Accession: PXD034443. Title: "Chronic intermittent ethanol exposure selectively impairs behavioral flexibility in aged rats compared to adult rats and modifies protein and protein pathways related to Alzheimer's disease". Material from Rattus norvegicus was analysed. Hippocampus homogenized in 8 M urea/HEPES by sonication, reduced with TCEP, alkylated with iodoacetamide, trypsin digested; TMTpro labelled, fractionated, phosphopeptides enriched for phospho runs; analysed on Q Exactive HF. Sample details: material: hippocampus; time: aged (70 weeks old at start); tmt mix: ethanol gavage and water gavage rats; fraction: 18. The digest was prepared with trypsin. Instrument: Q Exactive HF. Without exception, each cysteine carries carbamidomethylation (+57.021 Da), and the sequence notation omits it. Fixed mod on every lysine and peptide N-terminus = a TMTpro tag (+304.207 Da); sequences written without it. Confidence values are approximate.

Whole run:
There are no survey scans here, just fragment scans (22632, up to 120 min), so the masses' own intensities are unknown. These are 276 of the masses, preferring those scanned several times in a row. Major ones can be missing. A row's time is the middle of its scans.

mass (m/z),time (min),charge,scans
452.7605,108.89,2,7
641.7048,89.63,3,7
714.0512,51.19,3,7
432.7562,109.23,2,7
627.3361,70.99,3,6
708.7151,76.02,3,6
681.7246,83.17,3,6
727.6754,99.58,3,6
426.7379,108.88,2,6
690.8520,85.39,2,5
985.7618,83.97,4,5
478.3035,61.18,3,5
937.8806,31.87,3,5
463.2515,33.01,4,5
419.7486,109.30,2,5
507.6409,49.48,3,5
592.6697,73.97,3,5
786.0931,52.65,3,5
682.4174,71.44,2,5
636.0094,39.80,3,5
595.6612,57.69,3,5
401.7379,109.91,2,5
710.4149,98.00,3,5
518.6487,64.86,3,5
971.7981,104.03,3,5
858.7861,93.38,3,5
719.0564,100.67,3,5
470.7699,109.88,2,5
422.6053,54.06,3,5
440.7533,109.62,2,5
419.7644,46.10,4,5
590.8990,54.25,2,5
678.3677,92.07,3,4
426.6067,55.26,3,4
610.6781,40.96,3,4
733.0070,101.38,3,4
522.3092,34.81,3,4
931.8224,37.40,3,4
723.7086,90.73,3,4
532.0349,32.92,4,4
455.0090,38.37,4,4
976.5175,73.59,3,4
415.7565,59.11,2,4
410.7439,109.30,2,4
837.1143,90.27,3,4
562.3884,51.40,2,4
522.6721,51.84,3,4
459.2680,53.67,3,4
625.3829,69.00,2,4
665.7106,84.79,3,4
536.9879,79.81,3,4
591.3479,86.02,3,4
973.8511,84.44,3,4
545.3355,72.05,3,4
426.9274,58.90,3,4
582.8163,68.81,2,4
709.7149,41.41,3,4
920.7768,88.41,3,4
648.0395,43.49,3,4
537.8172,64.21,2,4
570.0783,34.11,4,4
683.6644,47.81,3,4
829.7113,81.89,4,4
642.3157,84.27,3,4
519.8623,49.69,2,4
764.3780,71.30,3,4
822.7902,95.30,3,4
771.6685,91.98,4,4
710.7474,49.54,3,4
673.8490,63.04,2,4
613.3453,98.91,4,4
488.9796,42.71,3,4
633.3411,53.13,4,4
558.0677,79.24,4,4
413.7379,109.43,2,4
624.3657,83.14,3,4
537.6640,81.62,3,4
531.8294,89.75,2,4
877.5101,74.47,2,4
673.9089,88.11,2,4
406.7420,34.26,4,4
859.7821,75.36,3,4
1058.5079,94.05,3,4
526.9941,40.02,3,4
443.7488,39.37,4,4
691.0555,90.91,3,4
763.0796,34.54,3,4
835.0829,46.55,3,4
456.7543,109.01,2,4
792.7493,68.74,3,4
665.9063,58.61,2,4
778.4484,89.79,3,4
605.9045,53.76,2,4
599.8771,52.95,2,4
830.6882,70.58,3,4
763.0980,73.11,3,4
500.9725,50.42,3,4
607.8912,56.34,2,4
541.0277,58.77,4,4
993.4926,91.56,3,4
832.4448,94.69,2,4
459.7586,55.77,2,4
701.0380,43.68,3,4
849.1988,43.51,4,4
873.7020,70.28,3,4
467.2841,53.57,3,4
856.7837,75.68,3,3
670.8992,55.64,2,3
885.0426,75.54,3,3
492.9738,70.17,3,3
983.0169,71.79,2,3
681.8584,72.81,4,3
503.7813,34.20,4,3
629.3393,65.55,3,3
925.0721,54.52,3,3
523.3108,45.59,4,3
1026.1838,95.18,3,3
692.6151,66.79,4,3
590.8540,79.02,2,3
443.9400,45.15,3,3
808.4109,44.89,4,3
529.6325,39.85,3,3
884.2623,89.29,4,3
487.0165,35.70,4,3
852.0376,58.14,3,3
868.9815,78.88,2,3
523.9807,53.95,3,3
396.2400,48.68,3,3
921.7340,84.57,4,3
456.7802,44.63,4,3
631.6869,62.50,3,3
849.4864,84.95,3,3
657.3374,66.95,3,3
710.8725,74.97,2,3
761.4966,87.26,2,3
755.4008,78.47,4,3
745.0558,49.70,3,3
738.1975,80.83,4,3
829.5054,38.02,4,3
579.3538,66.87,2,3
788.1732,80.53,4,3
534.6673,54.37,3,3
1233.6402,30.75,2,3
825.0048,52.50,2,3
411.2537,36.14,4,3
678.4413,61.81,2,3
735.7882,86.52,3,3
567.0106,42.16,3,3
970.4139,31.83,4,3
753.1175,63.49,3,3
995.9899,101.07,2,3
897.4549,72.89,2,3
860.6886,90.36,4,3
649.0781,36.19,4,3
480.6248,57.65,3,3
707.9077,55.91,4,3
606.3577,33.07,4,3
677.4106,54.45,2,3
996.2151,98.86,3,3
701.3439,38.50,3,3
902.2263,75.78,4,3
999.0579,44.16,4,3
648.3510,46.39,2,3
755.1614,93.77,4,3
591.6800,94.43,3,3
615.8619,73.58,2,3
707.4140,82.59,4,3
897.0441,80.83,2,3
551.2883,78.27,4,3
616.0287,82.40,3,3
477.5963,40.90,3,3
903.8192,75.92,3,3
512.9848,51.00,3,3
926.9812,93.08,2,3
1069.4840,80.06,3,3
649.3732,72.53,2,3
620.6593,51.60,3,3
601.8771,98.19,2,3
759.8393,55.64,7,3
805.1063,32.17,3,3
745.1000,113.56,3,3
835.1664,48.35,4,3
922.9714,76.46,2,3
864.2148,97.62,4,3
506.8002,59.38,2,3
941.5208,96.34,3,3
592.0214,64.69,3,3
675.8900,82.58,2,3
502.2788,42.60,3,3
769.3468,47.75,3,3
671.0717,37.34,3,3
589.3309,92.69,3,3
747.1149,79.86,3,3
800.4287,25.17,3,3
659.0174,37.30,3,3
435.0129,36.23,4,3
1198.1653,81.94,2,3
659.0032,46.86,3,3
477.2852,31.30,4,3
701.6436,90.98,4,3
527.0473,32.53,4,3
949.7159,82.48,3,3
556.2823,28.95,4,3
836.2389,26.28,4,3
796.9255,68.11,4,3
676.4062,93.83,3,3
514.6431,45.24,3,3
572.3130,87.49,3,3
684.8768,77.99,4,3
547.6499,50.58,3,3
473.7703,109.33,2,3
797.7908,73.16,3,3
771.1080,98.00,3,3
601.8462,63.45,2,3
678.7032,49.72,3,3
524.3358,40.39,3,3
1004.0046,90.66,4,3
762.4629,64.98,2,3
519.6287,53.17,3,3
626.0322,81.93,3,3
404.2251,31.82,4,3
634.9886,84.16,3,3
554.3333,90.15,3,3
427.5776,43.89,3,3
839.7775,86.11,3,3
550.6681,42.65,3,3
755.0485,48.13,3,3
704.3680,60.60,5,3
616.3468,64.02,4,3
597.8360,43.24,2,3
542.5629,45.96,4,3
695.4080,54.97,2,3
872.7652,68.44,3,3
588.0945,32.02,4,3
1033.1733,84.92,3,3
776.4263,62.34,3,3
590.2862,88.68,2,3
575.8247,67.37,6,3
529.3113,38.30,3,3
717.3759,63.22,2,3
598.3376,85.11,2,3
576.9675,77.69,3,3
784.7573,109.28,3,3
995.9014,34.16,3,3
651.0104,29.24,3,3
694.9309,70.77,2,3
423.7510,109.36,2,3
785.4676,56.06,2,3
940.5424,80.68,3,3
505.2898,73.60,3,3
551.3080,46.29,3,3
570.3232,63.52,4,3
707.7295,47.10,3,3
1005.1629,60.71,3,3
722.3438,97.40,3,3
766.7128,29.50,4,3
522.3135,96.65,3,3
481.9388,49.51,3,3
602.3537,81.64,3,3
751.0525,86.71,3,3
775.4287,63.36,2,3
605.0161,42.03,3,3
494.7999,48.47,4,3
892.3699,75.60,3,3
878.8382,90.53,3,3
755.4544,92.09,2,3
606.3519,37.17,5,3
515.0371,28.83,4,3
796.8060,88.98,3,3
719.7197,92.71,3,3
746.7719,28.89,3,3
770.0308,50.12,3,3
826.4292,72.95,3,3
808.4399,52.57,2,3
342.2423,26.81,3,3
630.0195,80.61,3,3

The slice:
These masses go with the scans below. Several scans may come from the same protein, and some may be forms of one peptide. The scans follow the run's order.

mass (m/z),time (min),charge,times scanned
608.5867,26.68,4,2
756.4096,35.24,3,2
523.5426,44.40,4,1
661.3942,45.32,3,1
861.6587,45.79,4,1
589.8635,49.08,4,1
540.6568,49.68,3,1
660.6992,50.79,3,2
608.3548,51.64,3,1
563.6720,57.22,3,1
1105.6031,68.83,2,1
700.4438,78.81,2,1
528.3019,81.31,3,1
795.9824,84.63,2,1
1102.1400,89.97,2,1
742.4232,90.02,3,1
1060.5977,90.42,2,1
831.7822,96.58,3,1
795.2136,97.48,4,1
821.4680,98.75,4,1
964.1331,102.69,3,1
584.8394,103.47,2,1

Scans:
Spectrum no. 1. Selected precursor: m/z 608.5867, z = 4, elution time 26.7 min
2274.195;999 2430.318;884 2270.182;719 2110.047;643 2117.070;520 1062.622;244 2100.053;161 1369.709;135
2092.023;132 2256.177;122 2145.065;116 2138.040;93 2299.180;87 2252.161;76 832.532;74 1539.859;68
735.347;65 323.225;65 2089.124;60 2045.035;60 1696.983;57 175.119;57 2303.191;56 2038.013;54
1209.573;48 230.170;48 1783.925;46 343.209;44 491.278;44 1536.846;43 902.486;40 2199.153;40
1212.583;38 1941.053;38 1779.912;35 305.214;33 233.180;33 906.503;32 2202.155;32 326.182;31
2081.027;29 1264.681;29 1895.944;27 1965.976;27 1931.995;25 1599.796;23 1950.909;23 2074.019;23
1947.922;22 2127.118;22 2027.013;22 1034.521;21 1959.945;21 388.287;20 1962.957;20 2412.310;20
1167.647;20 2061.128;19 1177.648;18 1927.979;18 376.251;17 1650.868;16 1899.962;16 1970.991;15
Marked peaks:
m/z 175.119: y1 +R
m/z 343.209: y3 +PA
m/z 832.532: y5 +GK
m/z 1062.622: y7 +TE
m/z 1177.648: y8 +D
m/z 1264.681: y9 +S
m/z 1696.983: y10 +K
m/z 906.503: y11^2 +D
m/z 1941.053: y12 +E
m/z 376.251: b1 +A
m/z 491.278: b2 +D
m/z 735.347: b4 +ED
m/z 1167.647: b5 +K
m/z 1369.709: b7 +SD
m/z 1599.796: b9 +TE
m/z 2089.124: b11 +GK
m/z 326.182: y3-17
m/z 2061.128: a11
m/z 305.214: intact tag
Peptide call: ADEDKSDTEGKPAR, fairly high
Protein: Transcription elongation factor A like 5 (Tceal5, M0RDJ7)

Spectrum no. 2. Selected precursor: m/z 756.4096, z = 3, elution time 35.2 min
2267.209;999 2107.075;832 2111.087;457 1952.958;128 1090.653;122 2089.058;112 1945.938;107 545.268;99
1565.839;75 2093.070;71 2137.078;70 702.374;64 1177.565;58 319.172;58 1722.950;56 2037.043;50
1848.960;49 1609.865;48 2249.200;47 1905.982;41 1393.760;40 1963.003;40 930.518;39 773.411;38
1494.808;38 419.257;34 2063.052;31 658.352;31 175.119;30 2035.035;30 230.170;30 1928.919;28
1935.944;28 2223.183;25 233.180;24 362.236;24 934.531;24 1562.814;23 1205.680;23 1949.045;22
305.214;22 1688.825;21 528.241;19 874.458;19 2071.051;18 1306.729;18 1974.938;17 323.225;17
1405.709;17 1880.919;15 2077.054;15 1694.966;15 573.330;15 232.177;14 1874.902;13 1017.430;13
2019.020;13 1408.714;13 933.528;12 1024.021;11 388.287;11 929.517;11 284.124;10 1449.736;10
Marked peaks:
m/z 175.119: y1 +R
m/z 319.172: y3 +GS
m/z 545.268: y5 +PE
m/z 658.352: y6 +L
m/z 1090.653: y7 +K
m/z 1205.680: y8 +D
m/z 1306.729: y9 +T
m/z 1393.760: y10 +S
m/z 1494.808: y11 +T
m/z 1565.839: y12 +A
m/z 1848.960: y15 +PGE
m/z 1905.982: y16 +G
m/z 362.236: b1 +G
m/z 419.257: b2 +G
m/z 573.330: b4 +PG
m/z 702.374: b5 +E
m/z 773.411: b6 +A
m/z 874.458: b7 +T
m/z 1177.565: b10 +STD
m/z 1609.865: b11 +K
m/z 1722.950: b12 +L
m/z 1949.045: b14 +PE
m/z 528.241: y5-17
m/z 1694.966: a12
m/z 2267.209: parent
m/z 284.124: PGE internal
m/z 305.214: intact tag
Peptide call: GGPGEATSTDKLPEGSR, high
Protein: Isoform L of Band 4.1-like protein 1 (Epb41l1, Q9WTP0-2) (or a close relative)

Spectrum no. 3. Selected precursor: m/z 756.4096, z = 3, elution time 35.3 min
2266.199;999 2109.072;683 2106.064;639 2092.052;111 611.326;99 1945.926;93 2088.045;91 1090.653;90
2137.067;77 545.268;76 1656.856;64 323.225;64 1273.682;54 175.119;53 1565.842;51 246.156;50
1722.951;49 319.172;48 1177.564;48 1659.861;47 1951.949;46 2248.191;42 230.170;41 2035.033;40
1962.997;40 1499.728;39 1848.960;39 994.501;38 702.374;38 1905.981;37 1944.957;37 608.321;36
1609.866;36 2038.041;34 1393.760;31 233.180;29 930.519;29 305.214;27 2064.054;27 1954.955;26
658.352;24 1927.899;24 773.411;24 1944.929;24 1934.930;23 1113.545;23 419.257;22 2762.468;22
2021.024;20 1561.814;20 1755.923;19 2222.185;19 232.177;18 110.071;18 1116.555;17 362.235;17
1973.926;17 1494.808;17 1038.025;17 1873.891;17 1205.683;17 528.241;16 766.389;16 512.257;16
The same precursor as scan 2 and at about the same time. The peaks in common include scan 2's y6, y7, y8, y10, y11, y12, y15 and y16.
Marked peaks:
m/z 175.119: y1 +R
m/z 319.172: y3 +GS
m/z 545.268: y5 +PE
m/z 658.352: y6 +L
m/z 1090.653: y7 +K
m/z 1205.683: y8 +D
m/z 1393.760: y10 +ST
m/z 1494.808: y11 +T
m/z 1565.842: y12 +A
m/z 1848.960: y15 +PGE
m/z 1905.981: y16 +G
m/z 362.235: b1 +G
m/z 419.257: b2 +G
m/z 702.374: b5 +PGE
m/z 773.411: b6 +A
m/z 1177.564: b10
m/z 1609.866: b11 +K
m/z 1722.951: b12 +L
m/z 528.241: y5-17
m/z 305.214: intact tag
Peptide call: GGPGEATSTDKLPEGSR, high
Protein: Isoform L of Band 4.1-like protein 1 (Epb41l1, Q9WTP0-2) (or a close relative)

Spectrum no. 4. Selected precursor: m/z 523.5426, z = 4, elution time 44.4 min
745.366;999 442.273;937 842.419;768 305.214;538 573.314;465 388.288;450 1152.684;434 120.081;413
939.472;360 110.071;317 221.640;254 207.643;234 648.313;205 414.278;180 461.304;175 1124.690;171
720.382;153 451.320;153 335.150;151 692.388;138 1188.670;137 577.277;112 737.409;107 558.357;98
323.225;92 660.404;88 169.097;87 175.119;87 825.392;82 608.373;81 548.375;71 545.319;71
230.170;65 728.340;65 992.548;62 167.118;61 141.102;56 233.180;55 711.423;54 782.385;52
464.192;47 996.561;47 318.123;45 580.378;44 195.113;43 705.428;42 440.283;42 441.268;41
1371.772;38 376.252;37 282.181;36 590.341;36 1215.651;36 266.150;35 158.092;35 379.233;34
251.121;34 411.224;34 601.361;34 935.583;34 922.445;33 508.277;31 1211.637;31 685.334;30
Marked peaks:
m/z 175.119: y1 +R
m/z 335.150: y2 +C
m/z 464.192: y3 +E
m/z 577.277: y4 +L
m/z 648.313: y5 +A
m/z 745.366: y6 +P
m/z 842.419: y7 +P
m/z 939.472: y8 +P
m/z 1371.772: y9 +K
m/z 442.273: b1 +H
m/z 221.640: b1^2
m/z 573.314: b2 +M
m/z 720.382: b3 +F
m/z 1152.684: b4 +K
m/z 158.092: y1-17
m/z 318.123: y2-17
m/z 728.340: y6-17
m/z 825.392: y7-17
m/z 922.445: y8-17
m/z 414.278: a1
m/z 545.319: a2
m/z 692.388: a3
m/z 1124.690: a4
m/z 141.102: PA-28 internal
m/z 167.118: PP-28 internal
m/z 169.097: PA internal
m/z 195.113: PP internal
m/z 266.150: PPA internal
m/z 282.181: PAL internal
m/z 379.233: PPAL internal
m/z 411.224: PALE internal
m/z 508.277: PPALE internal
m/z 580.378: FK internal
m/z 711.423: MFK internal
m/z 110.071: imm. H
m/z 120.081: imm. F
m/z 305.214: intact tag
Peptide call: HMFKPPPALECR, high
Protein: a variant or close relative of Rho-associated protein kinase 2 (Rock2, Q62868)

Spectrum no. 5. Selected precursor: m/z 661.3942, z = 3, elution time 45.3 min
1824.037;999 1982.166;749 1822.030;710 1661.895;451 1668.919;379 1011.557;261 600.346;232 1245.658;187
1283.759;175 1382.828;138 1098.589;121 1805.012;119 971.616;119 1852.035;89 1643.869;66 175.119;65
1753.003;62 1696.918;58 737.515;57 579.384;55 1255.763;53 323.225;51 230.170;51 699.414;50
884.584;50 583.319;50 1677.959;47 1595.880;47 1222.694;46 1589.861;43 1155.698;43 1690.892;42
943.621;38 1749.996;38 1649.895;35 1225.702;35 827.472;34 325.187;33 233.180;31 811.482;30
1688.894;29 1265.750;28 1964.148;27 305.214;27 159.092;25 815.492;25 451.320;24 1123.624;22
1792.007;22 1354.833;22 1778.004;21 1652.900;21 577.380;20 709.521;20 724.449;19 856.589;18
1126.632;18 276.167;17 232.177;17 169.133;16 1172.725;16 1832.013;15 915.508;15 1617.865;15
Marked peaks:
m/z 175.119: y1 +R
m/z 276.167: y2 +T
m/z 600.346: y5 +PVQ
m/z 699.414: y6 +V
m/z 827.472: y7 +Q
m/z 1011.557: y9 +PS
m/z 1098.589: y10 +S
m/z 1245.658: y11 +F
m/z 737.515: b1 +K
m/z 884.584: b2 +F
m/z 971.616: b3 +S
m/z 1155.698: b5 +PS
m/z 1283.759: b6 +Q
m/z 1382.828: b7 +V
m/z 583.319: y5-17
m/z 1265.750: b6-18
m/z 709.521: a1
m/z 856.589: a2
m/z 943.621: a3
m/z 1255.763: a6
m/z 1354.833: a7
m/z 1982.166: parent
m/z 325.187: QVP internal
m/z 305.214: intact tag
Peptide call: KFSPSQVPVQTR, high
Protein: Calmodulin regulated spectrin-associated protein family, member 3 (Camsap3, A0A8I6AHT4)

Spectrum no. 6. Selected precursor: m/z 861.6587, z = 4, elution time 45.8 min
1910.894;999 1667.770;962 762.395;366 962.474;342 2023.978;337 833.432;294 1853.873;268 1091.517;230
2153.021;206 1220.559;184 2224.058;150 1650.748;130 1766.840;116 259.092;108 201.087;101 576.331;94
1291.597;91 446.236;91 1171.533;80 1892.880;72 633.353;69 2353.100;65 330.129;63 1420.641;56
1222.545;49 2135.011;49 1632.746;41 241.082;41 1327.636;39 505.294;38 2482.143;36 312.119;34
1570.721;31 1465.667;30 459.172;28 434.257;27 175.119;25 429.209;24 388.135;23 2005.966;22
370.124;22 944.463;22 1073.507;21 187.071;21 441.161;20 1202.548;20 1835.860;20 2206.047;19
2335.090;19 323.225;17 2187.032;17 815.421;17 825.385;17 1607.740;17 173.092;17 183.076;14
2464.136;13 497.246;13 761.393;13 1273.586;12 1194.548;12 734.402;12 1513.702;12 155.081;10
Marked peaks:
m/z 175.119: y1 +R
m/z 446.236: y4 +PSS
m/z 1171.533: y12
m/z 1327.636: y13 +R
m/z 1513.702: y15 +GE
m/z 1570.721: y16 +G
m/z 1667.770: y17 +P
m/z 1766.840: y18 +V
m/z 1853.873: y19 +S
m/z 1910.894: y20 +G
m/z 2023.978: y21 +L
m/z 2153.021: y22 +E
m/z 2224.058: y23 +A
m/z 2353.100: y24 +E
m/z 2482.143: y25 +E
m/z 434.257: b1 +E
m/z 505.294: b2 +A
m/z 576.331: b3 +A
m/z 633.353: b4 +G
m/z 762.395: b5 +E
m/z 833.432: b6 +A
m/z 962.474: b7 +E
m/z 1091.517: b8 +E
m/z 1220.559: b9 +E
m/z 1291.597: b10 +A
m/z 1420.641: b11 +E
m/z 429.209: y4-17
m/z 1650.748: y17-17
m/z 825.385: y17-18^2
m/z 1835.860: y19-18
m/z 1892.880: y20-18
m/z 2005.966: y21-18
m/z 2135.011: y22-18
m/z 2206.047: y23-18
m/z 2335.090: y24-18
m/z 2464.136: y25-18
m/z 815.421: b6-18
m/z 944.463: b7-18
m/z 1073.507: b8-18
m/z 1202.548: b9-18
m/z 1273.586: b10-18
m/z 734.402: a5
m/z 155.081: PG internal
m/z 173.092: EA-28 internal
m/z 183.076: EA-18 internal
m/z 187.071: GE internal
m/z 201.087: EA internal
m/z 241.082: EE-18 internal
m/z 259.092: EE internal
m/z 312.119: EAE-18 internal
m/z 330.129: EAE internal
m/z 370.124: EEE-18 internal
m/z 388.135: EEE internal
m/z 459.172: EAEE internal
m/z 497.246: PGGER internal
Peptide call: EAAGEAEEEAELGSVPGGERPAGEGQGEPSSR, high
Protein: Calmodulin regulated spectrin-associated protein family, member 3 (Camsap3, A0A8I6AHT4)

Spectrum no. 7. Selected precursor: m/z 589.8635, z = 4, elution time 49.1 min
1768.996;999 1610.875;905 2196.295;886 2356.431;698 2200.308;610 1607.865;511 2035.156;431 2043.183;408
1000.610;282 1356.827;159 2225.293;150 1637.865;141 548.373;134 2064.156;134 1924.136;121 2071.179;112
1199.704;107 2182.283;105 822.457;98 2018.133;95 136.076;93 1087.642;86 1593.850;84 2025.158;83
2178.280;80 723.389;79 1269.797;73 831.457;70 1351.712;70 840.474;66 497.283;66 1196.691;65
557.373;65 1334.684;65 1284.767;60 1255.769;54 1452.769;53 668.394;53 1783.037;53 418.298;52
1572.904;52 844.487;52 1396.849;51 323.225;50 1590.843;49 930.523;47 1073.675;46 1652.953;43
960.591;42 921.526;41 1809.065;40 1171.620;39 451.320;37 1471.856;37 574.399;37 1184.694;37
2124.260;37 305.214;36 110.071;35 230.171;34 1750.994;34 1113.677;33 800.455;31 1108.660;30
Marked peaks:
m/z 451.320: y1 +K
m/z 548.373: y2 +P
m/z 960.591: y6
m/z 1073.675: y7 +I
m/z 1269.797: y9 +PV
m/z 1356.827: y10 +S
m/z 1471.856: y11 +D
m/z 1572.904: y12 +T
m/z 1783.037: y14 +PI
m/z 418.298: b1 +L
m/z 574.399: b2 +R
m/z 1000.610: b6
m/z 1087.642: b7 +S
m/z 1184.694: b8 +P
m/z 1396.849: b10 +VI
m/z 1652.953: b13 +GAQ
m/z 1809.065: b14 +R
m/z 557.373: b2-17
m/z 2356.431: parent
m/z 305.214: intact tag
Peptide call: LRPITDSPVIGAQRPK, fairly high
Protein: Methionine adenosyltransferase 2 subunit beta (Mat2b, Q5U2R0)

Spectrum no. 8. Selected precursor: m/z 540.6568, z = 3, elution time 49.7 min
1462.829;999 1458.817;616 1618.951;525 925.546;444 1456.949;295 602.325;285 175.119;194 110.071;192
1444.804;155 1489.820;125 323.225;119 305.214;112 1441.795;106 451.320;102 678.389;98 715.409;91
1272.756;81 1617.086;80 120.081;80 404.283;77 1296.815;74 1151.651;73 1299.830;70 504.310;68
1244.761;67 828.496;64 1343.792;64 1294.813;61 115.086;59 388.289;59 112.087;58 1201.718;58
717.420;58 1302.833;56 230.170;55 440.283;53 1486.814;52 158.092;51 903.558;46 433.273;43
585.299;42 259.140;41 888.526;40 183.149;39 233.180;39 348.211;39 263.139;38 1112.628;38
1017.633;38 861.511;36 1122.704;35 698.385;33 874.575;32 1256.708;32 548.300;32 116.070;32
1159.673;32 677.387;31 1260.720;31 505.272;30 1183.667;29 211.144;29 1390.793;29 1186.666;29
Marked peaks:
m/z 175.119: y1 +R
m/z 505.272: y5
m/z 602.325: y6 +P
m/z 715.409: y7 +L
m/z 828.496: y8 +L
m/z 925.546: y9 +P
m/z 348.211: b3^2 +FSR
m/z 158.092: y1-17
m/z 259.140: y2-17
m/z 585.299: y6-17
m/z 698.385: y7-17
m/z 1151.651: y11-17
m/z 678.389: b3-17
m/z 888.526: b5-17
m/z 112.087: imm. R-17
m/z 120.081: imm. F
m/z 305.214: intact tag
Peptide call: FSRPLLPSAATR, high
Protein: PH and SEC7 domain-containing protein 1 (Psd, Q9ESQ7)

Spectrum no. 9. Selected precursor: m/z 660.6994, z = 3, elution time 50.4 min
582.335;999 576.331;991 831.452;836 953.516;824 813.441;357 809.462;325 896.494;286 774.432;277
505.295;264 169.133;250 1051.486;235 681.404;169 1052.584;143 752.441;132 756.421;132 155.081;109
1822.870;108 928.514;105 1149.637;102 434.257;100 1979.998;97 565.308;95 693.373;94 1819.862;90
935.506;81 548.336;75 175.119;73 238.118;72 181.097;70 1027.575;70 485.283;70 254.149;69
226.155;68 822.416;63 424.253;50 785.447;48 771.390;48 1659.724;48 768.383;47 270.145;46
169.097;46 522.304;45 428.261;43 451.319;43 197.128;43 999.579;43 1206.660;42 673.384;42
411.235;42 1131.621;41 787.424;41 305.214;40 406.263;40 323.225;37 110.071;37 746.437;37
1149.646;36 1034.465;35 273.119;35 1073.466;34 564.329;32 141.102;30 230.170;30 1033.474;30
Marked peaks:
m/z 175.119: y1 +R
m/z 428.261: y4 +PGV
m/z 485.283: y5 +G
m/z 582.335: y6 +P
m/z 681.404: y7 +V
m/z 752.441: y8 +A
m/z 809.462: y9 +G
m/z 896.494: y10 +S
m/z 953.516: y11 +G
m/z 1052.584: y12 +V
m/z 1149.637: y13 +P
m/z 1206.660: y14 +G
m/z 434.257: b1 +E
m/z 505.295: b2 +A
m/z 576.331: b3 +A
m/z 673.384: b4 +P
m/z 774.432: b5 +T
m/z 831.452: b6 +G
m/z 928.514: b7 +P
m/z 1027.575: b8 +V
m/z 411.235: y4-17
m/z 565.308: y6-17
m/z 935.506: y11-18
m/z 1131.621: y13-18
m/z 756.421: b5-18
m/z 813.441: b6-18
m/z 406.263: a1
m/z 548.336: a3
m/z 746.437: a5
m/z 999.579: a8
m/z 141.102: AP-28 internal
m/z 155.081: GP internal
m/z 169.097: AP internal
m/z 169.133: PV-28 internal
m/z 197.128: PV internal
m/z 254.149: GPV internal
m/z 270.145: APT internal
m/z 273.119: GSGA internal
m/z 305.214: intact tag
Peptide call: EAAPTGPVGSGAVPGPGVR, high
Protein: Neuronal tyrosine-phosphorylated phosphoinositide-3-kinase adaptor 1 (Nyap1, D3ZDP7)

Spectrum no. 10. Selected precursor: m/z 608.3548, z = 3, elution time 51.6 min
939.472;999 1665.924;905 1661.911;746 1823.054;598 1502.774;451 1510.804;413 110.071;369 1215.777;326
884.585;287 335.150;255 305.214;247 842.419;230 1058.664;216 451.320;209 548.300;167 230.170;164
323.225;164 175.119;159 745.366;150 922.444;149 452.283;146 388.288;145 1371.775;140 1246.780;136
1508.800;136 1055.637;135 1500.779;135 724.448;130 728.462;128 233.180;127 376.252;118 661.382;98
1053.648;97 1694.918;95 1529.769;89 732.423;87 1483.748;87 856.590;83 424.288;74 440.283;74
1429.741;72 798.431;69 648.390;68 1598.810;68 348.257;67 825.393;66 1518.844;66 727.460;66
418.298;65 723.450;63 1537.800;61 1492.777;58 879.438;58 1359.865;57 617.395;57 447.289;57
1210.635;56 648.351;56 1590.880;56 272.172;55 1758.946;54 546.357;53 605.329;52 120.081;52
Relative to scan 4, the neutral mass is about 268.10 Da lighter. Shared peaks include that scan's y1, y2, y6, y7, y8 and y9. Moved by the same mass: scan 4's b3 to 452.283 (b1 here), b4 to 884.585 (b2 here).
Marked peaks:
m/z 175.119: y1 +R
m/z 335.150: y2 +C
m/z 745.366: y6
m/z 842.419: y7 +P
m/z 939.472: y8 +P
m/z 1371.775: y9 +K
m/z 452.283: b1 +F
m/z 884.585: b2 +K
m/z 1246.780: b6
m/z 1359.865: b7 +L
m/z 825.393: y7-17
m/z 922.444: y8-17
m/z 424.288: a1
m/z 856.590: a2
m/z 1823.054: parent
m/z 605.329: PPPALE internal
m/z 120.081: imm. F
m/z 305.214: intact tag
Peptide call: FKPPPALECR, high
Protein: a variant or close relative of Rho-associated protein kinase 2 (Rock2, Q62868)

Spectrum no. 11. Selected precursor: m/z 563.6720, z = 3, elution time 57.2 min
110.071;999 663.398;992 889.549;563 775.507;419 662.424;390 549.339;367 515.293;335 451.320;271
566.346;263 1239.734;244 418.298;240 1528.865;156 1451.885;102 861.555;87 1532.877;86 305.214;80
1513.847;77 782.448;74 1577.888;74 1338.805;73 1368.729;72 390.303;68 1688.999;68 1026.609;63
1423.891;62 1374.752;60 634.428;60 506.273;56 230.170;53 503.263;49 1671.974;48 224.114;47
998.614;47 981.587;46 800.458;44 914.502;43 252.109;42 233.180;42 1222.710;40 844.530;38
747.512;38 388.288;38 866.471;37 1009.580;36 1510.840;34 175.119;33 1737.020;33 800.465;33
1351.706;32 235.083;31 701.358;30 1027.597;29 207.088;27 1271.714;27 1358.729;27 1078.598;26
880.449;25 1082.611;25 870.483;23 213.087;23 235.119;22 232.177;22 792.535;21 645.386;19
Marked peaks:
m/z 451.320: y1 +K
m/z 566.346: y2 +D
m/z 663.398: y3 +P
m/z 800.458: y4 +H
m/z 914.502: y5 +N
m/z 1271.714: y8 +MLL
m/z 418.298: b1 +I
m/z 549.339: b2 +M
m/z 662.424: b3 +L
m/z 775.507: b4 +L
m/z 889.549: b5 +N
m/z 1026.609: b6 +H
m/z 645.386: y3-18
m/z 782.448: y4-18
m/z 1009.580: b6-17
m/z 390.303: a1
m/z 634.428: a3
m/z 747.512: a4
m/z 861.555: a5
m/z 998.614: a6
m/z 1688.999: parent
m/z 213.087: PD internal
m/z 224.114: NH-28 internal
m/z 235.119: HP internal
m/z 252.109: NH internal
m/z 110.071: imm. H
m/z 305.214: intact tag
Peptide call: IMLLNHPDK, low / IMILNHPDK, low
Protein: Mitochondrial import inner membrane translocase subunit TIM14 (Dnajc19, A6IHT6)

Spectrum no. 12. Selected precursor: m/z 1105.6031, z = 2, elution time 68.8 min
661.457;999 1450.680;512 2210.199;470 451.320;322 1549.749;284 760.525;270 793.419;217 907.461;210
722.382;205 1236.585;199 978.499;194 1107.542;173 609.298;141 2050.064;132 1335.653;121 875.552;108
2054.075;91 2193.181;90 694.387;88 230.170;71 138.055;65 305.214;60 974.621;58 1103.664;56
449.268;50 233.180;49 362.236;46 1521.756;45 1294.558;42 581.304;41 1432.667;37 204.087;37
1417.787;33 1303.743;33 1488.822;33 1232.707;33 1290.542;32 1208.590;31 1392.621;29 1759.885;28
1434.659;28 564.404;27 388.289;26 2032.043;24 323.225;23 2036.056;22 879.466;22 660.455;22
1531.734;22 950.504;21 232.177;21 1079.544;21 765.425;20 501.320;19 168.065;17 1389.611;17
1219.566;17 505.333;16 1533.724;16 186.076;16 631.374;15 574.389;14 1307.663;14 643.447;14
Marked peaks:
m/z 451.320: y1 +K
m/z 564.404: y2 +I
m/z 661.457: y3 +P
m/z 760.525: y4 +V
m/z 875.552: y5 +D
m/z 974.621: y6 +V
m/z 1103.664: y7 +E
m/z 1232.707: y8 +E
m/z 1303.743: y9 +A
m/z 1417.787: y10 +N
m/z 1488.822: y11 +A
m/z 362.236: b1 +G
m/z 449.268: b2 +S
m/z 609.298: b3 +C
m/z 722.382: b4 +I
m/z 793.419: b5 +A
m/z 907.461: b6 +N
m/z 978.499: b7 +A
m/z 1107.542: b8 +E
m/z 1236.585: b9 +E
m/z 1335.653: b10 +V
m/z 1450.680: b11 +D
m/z 1549.749: b12 +V
m/z 1759.885: b14 +PI
m/z 643.447: y3-18
m/z 1219.566: b9-17
m/z 1432.667: b11-18
m/z 1531.734: b12-18
m/z 581.304: a3
m/z 694.387: a4
m/z 765.425: a5
m/z 879.466: a6
m/z 950.504: a7
m/z 1079.544: a8
m/z 1208.590: a9
m/z 1307.663: a10
m/z 1521.756: a12
m/z 2210.199: parent
m/z 305.214: intact tag
Peptide call: GSCIANAEEVDVPIK, high
Protein: receptor protein-tyrosine kinase (Ephb2, F1MAJ0)

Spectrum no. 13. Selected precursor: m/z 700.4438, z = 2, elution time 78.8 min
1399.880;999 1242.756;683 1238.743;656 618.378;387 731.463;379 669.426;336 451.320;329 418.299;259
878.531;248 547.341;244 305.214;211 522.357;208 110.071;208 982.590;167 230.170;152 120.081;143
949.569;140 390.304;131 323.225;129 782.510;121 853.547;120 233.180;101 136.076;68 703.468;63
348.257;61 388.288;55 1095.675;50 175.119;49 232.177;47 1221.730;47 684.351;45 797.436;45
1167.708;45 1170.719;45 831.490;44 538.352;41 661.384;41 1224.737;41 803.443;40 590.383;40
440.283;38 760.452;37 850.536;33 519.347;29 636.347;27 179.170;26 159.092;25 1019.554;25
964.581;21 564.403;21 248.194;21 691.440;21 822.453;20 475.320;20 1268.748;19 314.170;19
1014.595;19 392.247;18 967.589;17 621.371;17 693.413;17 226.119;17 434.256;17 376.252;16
Marked peaks:
m/z 451.320: y1 +K
m/z 522.357: y2 +A
m/z 669.426: y3 +F
m/z 782.510: y4 +I
m/z 853.547: y5 +A
m/z 982.590: y6 +E
m/z 418.299: b1 +I
m/z 547.341: b2 +E
m/z 618.378: b3 +A
m/z 731.463: b4 +I
m/z 878.531: b5 +F
m/z 949.569: b6 +A
m/z 964.581: y6-18
m/z 390.304: a1
m/z 519.347: a2
m/z 590.383: a3
m/z 703.468: a4
m/z 850.536: a5
m/z 691.440: parent-18^2
m/z 1399.880: parent
m/z 314.170: EAI internal
m/z 120.081: imm. F
m/z 305.214: intact tag
Peptide call: IEAIFAK, fairly high / LEALFAK, very low
Protein: Calmodulin regulated spectrin-associated protein family, member 3 (Camsap3, A0A8I6AHT4)

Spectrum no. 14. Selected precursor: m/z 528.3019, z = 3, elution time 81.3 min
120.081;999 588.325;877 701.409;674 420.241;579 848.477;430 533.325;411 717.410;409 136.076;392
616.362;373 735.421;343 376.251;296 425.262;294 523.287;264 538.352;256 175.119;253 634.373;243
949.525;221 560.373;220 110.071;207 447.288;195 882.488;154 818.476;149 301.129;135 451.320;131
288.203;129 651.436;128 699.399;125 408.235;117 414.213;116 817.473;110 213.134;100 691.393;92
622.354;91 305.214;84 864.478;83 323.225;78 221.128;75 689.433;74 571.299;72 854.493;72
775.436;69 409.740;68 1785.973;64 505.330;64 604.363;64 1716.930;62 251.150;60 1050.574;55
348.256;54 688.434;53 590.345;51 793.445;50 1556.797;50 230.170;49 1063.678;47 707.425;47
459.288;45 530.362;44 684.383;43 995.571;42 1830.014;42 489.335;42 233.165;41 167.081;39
Marked peaks:
m/z 175.119: y1 +R
m/z 288.203: y2 +L
m/z 425.262: y3 +H
m/z 213.134: y3^2
m/z 588.325: y4 +Y
m/z 701.409: y5 +L
m/z 848.477: y6 +F
m/z 949.525: y7 +T
m/z 1050.574: y8 +T
m/z 420.241: b1 +D
m/z 533.325: b2 +L
m/z 634.373: b3 +T
m/z 735.421: b4 +T
m/z 882.488: b5 +F
m/z 995.571: b6 +L
m/z 408.235: y3-17
m/z 571.299: y4-17
m/z 684.383: y5-17
m/z 616.362: b3-18
m/z 717.410: b4-18
m/z 864.478: b5-18
m/z 505.330: a2
m/z 707.425: a4
m/z 854.493: a5
m/z 251.150: HL internal
m/z 301.129: YH internal
m/z 414.213: LYH internal
m/z 110.071: imm. H
m/z 120.081: imm. F
m/z 136.076: imm. Y
m/z 305.214: intact tag
Peptide call: DLTTFLYHLR, high
Protein: Solute carrier family 12 member 5 (Slc12a5, Q63633)

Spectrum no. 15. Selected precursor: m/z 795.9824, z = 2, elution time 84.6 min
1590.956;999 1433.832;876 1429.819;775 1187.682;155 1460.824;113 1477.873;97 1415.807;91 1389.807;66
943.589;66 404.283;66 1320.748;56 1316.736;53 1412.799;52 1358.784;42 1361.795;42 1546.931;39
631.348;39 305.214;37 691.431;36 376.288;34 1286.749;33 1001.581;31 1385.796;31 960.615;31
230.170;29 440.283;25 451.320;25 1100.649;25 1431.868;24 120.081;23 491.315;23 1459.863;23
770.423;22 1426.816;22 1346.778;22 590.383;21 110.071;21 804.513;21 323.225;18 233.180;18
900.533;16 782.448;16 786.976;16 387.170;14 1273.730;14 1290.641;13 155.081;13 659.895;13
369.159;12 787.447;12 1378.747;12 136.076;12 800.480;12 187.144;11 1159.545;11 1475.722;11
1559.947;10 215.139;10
Marked peaks:
m/z 631.348: y6
m/z 787.447: y7 +R
m/z 900.533: y8 +I
m/z 1001.581: y9 +T
m/z 1100.649: y10 +V
m/z 1187.682: y11 +S
m/z 404.283: b1 +V
m/z 491.315: b2 +S
m/z 590.383: b3 +V
m/z 691.431: b4 +T
m/z 804.513: b5 +I
m/z 960.615: b6 +R
m/z 1346.778: b10
m/z 1459.863: b11 +L
m/z 770.423: y7-17
m/z 943.589: b6-17
m/z 376.288: a1
m/z 1431.868: a11
m/z 786.976: parent-18^2
m/z 1590.956: parent
m/z 305.214: intact tag
Peptide call: VSVTIRPGMTLL, fairly high
Protein: D-dopachrome decarboxylase (Ddt, P80254)

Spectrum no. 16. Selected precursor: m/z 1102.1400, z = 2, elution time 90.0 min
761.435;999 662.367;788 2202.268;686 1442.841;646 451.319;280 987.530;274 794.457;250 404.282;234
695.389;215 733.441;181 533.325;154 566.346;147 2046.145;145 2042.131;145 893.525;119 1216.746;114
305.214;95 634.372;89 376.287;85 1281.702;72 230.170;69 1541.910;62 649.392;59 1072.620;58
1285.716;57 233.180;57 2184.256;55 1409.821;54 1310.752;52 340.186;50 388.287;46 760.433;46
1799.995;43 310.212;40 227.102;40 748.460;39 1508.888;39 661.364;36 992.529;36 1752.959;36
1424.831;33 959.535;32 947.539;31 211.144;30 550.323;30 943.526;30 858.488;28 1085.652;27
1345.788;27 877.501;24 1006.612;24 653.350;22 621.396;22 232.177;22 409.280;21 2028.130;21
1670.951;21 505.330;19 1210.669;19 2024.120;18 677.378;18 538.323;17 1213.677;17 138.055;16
Marked peaks:
m/z 451.319: y1 +K
m/z 566.346: y2 +D
m/z 695.389: y3 +E
m/z 794.457: y4 +V
m/z 893.525: y5 +V
m/z 1006.612: y6 +L
m/z 1216.746: y8 +LP
m/z 1345.788: y9 +E
m/z 1442.841: y10 +P
m/z 1541.910: y11 +V
m/z 1670.951: y12 +E
m/z 1799.995: y13 +E
m/z 404.282: b1 +V
m/z 533.325: b2 +E
m/z 662.367: b3 +E
m/z 761.435: b4 +V
m/z 858.488: b5 +P
m/z 987.530: b6 +E
m/z 1310.752: b9 +LPL
m/z 1409.821: b10 +V
m/z 1508.888: b11 +V
m/z 1752.959: b13 +ED
m/z 677.378: y3-18
m/z 1085.652: y7-18
m/z 1424.831: y10-18
m/z 376.287: a1
m/z 505.330: a2
m/z 634.372: a3
m/z 733.441: a4
m/z 959.535: a6
m/z 211.144: LP internal
m/z 227.102: PE internal
m/z 310.212: PLV internal
m/z 340.186: PEL internal
m/z 409.280: PLVV internal
m/z 538.323: PLVVE internal
m/z 550.323: PELPL internal
m/z 649.392: PELPLV internal
m/z 653.350: PLVVED internal
m/z 305.214: intact tag
Peptide call: VEEVPELPLVVEDK, high
Protein: Large ribosomal subunit protein uL4 (Rpl4, P50878)

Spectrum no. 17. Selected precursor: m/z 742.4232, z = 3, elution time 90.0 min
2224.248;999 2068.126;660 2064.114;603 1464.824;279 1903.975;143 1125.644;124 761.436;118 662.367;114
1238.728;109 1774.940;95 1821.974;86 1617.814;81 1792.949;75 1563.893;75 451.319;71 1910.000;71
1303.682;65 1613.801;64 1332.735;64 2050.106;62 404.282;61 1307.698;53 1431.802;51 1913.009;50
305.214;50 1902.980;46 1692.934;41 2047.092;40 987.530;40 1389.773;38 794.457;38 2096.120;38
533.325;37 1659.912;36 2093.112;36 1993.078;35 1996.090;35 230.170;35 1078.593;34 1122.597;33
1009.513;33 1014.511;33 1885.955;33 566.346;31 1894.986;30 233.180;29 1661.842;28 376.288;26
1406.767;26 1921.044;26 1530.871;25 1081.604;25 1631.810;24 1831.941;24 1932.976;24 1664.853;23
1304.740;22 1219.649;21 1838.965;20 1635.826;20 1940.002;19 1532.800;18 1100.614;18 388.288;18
Marked peaks: no assignments
Peptide call: no peptide assigned

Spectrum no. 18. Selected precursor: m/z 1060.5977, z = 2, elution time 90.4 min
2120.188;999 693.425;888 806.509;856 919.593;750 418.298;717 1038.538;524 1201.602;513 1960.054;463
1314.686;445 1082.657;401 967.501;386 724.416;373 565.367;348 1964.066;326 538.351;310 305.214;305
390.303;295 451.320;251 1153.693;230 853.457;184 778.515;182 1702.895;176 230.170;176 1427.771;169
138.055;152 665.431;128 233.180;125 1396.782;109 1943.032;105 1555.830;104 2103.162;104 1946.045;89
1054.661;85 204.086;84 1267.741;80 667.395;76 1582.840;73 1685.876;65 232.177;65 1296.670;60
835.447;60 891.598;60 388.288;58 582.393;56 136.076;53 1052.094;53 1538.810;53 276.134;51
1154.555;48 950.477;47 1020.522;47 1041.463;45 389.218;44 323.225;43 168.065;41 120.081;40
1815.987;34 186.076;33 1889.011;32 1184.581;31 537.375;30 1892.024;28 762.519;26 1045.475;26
Marked peaks:
m/z 451.320: y1 +K
m/z 538.351: y2 +S
m/z 667.395: y3 +E
m/z 724.416: y4 +G
m/z 853.457: y5 +E
m/z 967.501: y6 +N
m/z 1038.538: y7 +A
m/z 1201.602: y8 +Y
m/z 1314.686: y9 +L
m/z 1427.771: y10 +I
m/z 1555.830: y11 +Q
m/z 1702.895: y12 +F
m/z 418.298: b1 +I
m/z 565.367: b2 +F
m/z 693.425: b3 +Q
m/z 806.509: b4 +I
m/z 919.593: b5 +L
m/z 1082.657: b6 +Y
m/z 1153.693: b7 +A
m/z 1267.741: b8 +N
m/z 1396.782: b9 +E
m/z 1582.840: b11 +GE
m/z 835.447: y5-18
m/z 950.477: y6-17
m/z 1020.522: y7-18
m/z 1184.581: y8-17
m/z 1296.670: y9-18
m/z 1538.810: y11-17
m/z 1685.876: y12-17
m/z 390.303: a1
m/z 537.375: a2
m/z 665.431: a3
m/z 778.515: a4
m/z 891.598: a5
m/z 1054.661: a6
m/z 2120.188: parent
m/z 276.134: FQ internal
m/z 389.218: FQI internal
m/z 120.081: imm. F
m/z 136.076: imm. Y
m/z 305.214: intact tag
Peptide call: IFQILYANEGESK, high
Protein: Rho-associated protein kinase 2 (Rock2, Q62868)

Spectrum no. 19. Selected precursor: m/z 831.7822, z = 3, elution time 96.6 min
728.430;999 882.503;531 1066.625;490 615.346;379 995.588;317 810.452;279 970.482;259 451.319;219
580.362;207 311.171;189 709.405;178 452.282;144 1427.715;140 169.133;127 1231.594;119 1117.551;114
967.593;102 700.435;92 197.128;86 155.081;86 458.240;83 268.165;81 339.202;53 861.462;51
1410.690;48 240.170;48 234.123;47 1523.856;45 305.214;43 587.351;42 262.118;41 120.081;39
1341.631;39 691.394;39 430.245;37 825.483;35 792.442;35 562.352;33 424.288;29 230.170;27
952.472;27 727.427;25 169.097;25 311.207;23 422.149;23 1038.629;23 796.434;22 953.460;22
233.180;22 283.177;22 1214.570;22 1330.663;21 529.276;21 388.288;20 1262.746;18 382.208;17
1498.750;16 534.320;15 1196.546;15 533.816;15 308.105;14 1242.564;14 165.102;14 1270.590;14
Marked peaks:
m/z 451.319: y1 +K
m/z 580.362: y2 +E
m/z 709.405: y3 +E
m/z 810.452: y4 +T
m/z 970.482: y5 +C
m/z 1117.551: y6 +F
m/z 1231.594: y7 +N
m/z 1330.663: y8 +V
m/z 1427.715: y9 +P
m/z 1498.750: y10 +A
m/z 452.282: b1 +F
m/z 615.346: b2 +Y
m/z 728.430: b3 +L
m/z 825.483: b4 +P
m/z 882.503: b5 +G
m/z 995.588: b6 +L
m/z 1066.625: b7 +A
m/z 1262.746: b9 +PV
m/z 1523.856: b11 +NF
m/z 562.352: y2-18
m/z 691.394: y3-18
m/z 792.442: y4-18
m/z 952.472: y5-18
m/z 953.460: y5-17
m/z 1214.570: y7-17
m/z 1410.690: y9-17
m/z 424.288: a1
m/z 587.351: a2
m/z 700.435: a3
m/z 967.593: a6
m/z 1038.629: a7
m/z 155.081: PG internal
m/z 169.097: AP internal
m/z 169.133: PV-28 internal
m/z 197.128: PV internal
m/z 234.123: NF-28 internal
m/z 262.118: NF internal
m/z 268.165: LPG internal
m/z 308.105: FC internal
m/z 311.171: PVN internal
m/z 339.202: PGLA internal
m/z 382.208: APVN internal
m/z 422.149: NFC internal
m/z 458.240: PVNF internal
m/z 120.081: imm. F
m/z 305.214: intact tag
Peptide call: FYLPGLAPVNFCTEEK, high
Protein: Transmembrane 9 superfamily member 2 (Tm9sf2, Q66HG5)

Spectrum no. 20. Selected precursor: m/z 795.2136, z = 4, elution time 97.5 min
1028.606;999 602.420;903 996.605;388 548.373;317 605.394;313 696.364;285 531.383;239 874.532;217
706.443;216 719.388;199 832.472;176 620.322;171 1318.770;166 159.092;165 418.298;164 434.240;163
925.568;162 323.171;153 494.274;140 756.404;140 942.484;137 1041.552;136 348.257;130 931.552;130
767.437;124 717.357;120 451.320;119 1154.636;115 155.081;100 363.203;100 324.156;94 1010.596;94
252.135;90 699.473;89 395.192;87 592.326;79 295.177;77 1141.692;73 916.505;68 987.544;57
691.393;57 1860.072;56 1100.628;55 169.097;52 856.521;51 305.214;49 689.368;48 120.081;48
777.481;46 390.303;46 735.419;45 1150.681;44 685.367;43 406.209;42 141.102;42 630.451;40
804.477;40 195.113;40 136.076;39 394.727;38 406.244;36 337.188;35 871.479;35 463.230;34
Marked peaks:
m/z 451.320: y1 +K
m/z 548.373: y2 +P
m/z 605.394: y3 +G
m/z 706.443: y4 +T
m/z 777.481: y5 +A
m/z 874.532: y6 +P
m/z 931.552: y7 +G
m/z 1028.606: y8 +P
m/z 1141.692: y9 +I
m/z 1860.072: y16
m/z 418.298: b1 +L
m/z 531.383: b2 +L
m/z 602.420: b3 +A
m/z 699.473: b4 +P
m/z 925.568: b6 +PE
m/z 996.605: b7 +A
m/z 1150.681: b9 +PG
m/z 1318.770: b11 +PA
m/z 856.521: y6-18
m/z 1010.596: y8-18
m/z 390.303: a1
m/z 141.102: AP-28 internal
m/z 155.081: PG internal
m/z 169.097: AP internal
m/z 195.113: PP internal
m/z 252.135: PGP internal
m/z 323.171: APGP internal
m/z 324.156: PPE internal
m/z 337.188: PPAA internal
m/z 363.203: PAPP internal
m/z 395.192: APPE internal
m/z 434.240: PPPAA internal
m/z 620.322: PPPAAW internal
m/z 159.092: imm. W
m/z 305.214: intact tag
Peptide call: LLAPPEAPGPAPPPAAWVIPGPATGPK, high
Protein: Calmodulin regulated spectrin-associated protein family, member 3 (Camsap3, A0A8I6AHT4)

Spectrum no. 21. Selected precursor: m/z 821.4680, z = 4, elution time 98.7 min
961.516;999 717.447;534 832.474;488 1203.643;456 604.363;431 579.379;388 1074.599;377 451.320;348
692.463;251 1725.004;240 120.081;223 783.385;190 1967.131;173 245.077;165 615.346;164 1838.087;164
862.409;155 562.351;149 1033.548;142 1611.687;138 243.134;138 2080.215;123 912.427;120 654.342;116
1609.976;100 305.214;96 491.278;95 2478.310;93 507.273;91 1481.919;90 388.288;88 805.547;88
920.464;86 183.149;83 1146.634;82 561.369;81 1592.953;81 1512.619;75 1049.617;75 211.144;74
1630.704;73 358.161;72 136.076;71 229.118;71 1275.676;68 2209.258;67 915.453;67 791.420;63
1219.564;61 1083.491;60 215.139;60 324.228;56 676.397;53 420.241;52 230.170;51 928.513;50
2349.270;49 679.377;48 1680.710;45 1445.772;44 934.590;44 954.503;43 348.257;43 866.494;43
Marked peaks:
m/z 451.320: y1 +K
m/z 579.379: y2 +Q
m/z 692.463: y3 +I
m/z 805.547: y4 +L
m/z 934.590: y5 +E
m/z 1049.617: y6 +D
m/z 1481.919: y7 +K
m/z 1609.976: y8 +Q
m/z 1725.004: y9 +D
m/z 1838.087: y10 +L
m/z 1967.131: y11 +E
m/z 2080.215: y12 +L
m/z 2209.258: y13 +E
m/z 420.241: b1 +D
m/z 491.278: b2 +A
m/z 604.363: b3 +L
m/z 717.447: b4 +I
m/z 832.474: b5 +D
m/z 961.516: b6 +E
m/z 1074.599: b7 +L
m/z 1203.643: b8 +E
m/z 1445.772: b10 +LE
m/z 2349.270: b15
m/z 2478.310: b16 +E
m/z 561.369: y2-18
m/z 562.351: y2-17
m/z 1592.953: y8-17
m/z 215.139: EL-28 internal
m/z 229.118: ID internal
m/z 243.134: EL internal
m/z 245.077: DE internal
m/z 358.161: IDE internal
m/z 676.397: DQK internal
m/z 791.420: DQKD internal
m/z 305.214: intact tag
Peptide call: DALIDELELELDQKDELIQK, high
Protein: cGMP-dependent protein kinase (Prkg1, A0A8I6A9E8)

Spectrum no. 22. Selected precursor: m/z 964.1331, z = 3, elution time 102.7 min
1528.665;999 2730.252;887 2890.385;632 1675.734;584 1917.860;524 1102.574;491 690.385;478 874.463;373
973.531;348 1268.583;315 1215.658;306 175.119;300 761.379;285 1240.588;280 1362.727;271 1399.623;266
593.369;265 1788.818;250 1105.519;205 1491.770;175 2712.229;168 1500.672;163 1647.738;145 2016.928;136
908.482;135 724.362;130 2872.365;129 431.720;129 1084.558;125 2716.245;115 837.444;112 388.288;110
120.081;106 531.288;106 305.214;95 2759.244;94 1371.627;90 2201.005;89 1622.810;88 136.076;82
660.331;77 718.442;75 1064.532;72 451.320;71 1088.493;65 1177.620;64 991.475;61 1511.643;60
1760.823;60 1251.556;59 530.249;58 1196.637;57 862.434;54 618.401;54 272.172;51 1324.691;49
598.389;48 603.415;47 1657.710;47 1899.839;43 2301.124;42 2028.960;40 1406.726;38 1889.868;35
Marked peaks:
m/z 175.119: y1 +R
m/z 531.288: y4 +QLD
m/z 660.331: y5 +E
m/z 761.379: y6 +T
m/z 874.463: y7 +L
m/z 973.531: y8 +V
m/z 1102.574: y9 +E
m/z 1215.658: y10 +L
m/z 1362.727: y11 +F
m/z 1491.770: y12 +E
m/z 1622.810: y13 +M
m/z 2028.960: y16 +ENY
m/z 2201.005: y18 +GD
m/z 690.385: b3 +NRN(deam)
m/z 862.434: b5 +GD
m/z 431.720: b5^2
m/z 991.475: b6 +E
m/z 1105.519: b7 +N
m/z 1268.583: b8 +Y
m/z 1399.623: b9 +M
m/z 1528.665: b10 +E
m/z 1675.734: b11 +F
m/z 1788.818: b12 +L
m/z 1917.860: b13 +E
m/z 2016.928: b14 +V
m/z 1084.558: y9-18
m/z 1088.493: b7-17
m/z 1251.556: b8-17
m/z 1511.643: b10-17
m/z 1657.710: b11-18
m/z 1899.839: b13-18
m/z 1240.588: a8
m/z 1371.627: a9
m/z 1500.672: a10
m/z 1647.738: a11
m/z 1760.823: a12
m/z 1889.868: a13
m/z 2890.385: parent
m/z 120.081: imm. F
m/z 136.076: imm. Y
m/z 305.214: intact tag
Peptide call: NRN(deam)GDENYMEFLEVLTEQLDR, fairly high
Protein: Solute carrier family 12 member 5 (Slc12a5, Q63633)

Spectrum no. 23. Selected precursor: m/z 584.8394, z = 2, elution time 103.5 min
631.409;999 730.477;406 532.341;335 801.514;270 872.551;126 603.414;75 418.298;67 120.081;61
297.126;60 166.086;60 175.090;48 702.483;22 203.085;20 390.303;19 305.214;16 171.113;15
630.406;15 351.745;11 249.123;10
Marked peaks:
m/z 166.086: y1 +F
m/z 297.126: y2 +M
m/z 418.298: b1 +I
m/z 532.341: b2 +N
m/z 631.409: b3 +V
m/z 730.477: b4 +V
m/z 801.514: b5 +A
m/z 872.551: b6 +A
m/z 390.303: a1
m/z 603.414: a3
m/z 702.483: a4
m/z 171.113: VA internal
m/z 175.090: AM-28 internal
m/z 203.085: AM internal
m/z 120.081: imm. F
m/z 305.214: intact tag
Peptide call: INVVAAMF, high
Protein: PH and SEC7 domain-containing protein 1 (Psd, Q9ESQ7)

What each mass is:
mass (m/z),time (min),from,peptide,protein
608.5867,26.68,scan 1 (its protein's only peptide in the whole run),ADEDKSDTEGKPAR,Tceal5 (rests on one peptide)
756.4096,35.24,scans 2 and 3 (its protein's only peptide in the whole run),GGPGEATSTDKLPEGSR,Epb41l1 (or a close relative) (rests on one peptide)
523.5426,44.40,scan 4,HMFKPPPALECR,a variant or close relative of Rock2
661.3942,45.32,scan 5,KFSPSQVPVQTR,Camsap3
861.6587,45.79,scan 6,EAAGEAEEEAELGSVPGGERPAGEGQGEPSSR,Camsap3
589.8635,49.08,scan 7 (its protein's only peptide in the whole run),LRPITDSPVIGAQRPK,Mat2b (rests on one peptide)
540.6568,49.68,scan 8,FSRPLLPSAATR,Psd
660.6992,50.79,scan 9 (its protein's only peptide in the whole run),EAAPTGPVGSGAVPGPGVR,Nyap1 (rests on one peptide)
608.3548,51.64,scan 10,FKPPPALECR,a variant or close relative of Rock2
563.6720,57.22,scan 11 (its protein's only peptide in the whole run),IMLLNHPDK (I or L uncertain),Dnajc19 (rests on one peptide)
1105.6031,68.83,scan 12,GSCIANAEEVDVPIK,Ephb2
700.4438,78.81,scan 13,IEAIFAK,Camsap3
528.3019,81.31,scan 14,DLTTFLYHLR,Slc12a5
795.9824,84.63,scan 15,VSVTIRPGMTLL,Ddt
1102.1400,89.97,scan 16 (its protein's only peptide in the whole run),VEEVPELPLVVEDK,Rpl4 (rests on one peptide)
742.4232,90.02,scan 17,unknown,-
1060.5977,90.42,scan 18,IFQILYANEGESK,Rock2
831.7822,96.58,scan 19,FYLPGLAPVNFCTEEK,Tm9sf2
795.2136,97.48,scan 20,LLAPPEAPGPAPPPAAWVIPGPATGPK,Camsap3
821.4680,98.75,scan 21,DALIDELELELDQKDELIQK,Prkg1
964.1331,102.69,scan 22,NRN(deam)GDENYMEFLEVLTEQLDR,Slc12a5
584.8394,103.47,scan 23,INVVAAMF,Psd

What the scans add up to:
- Scans 4, 10 and 18: 3 peptides of Rho-associated protein kinase 2 (Rock2, Q62868) or of its close relatives.
- Scans 5, 6, 13 and 20: 4 peptides of Calmodulin regulated spectrin-associated protein family, member 3 (Camsap3, A0A8I6AHT4). These scans cover residues 651-657, 674-705, 754-780 and 839-850 of its 1281 residues.
- Scans 8 and 23: 2 peptides of PH and SEC7 domain-containing protein 1 (Psd, Q9ESQ7). These scans cover residues 489-496 and 511-522 of its 649 residues.
- Scans 14 and 22: 2 peptides of Solute carrier family 12 member 5 (Slc12a5, Q63633). These scans cover residues 897-906 and 1103-1123 of its 1139 residues.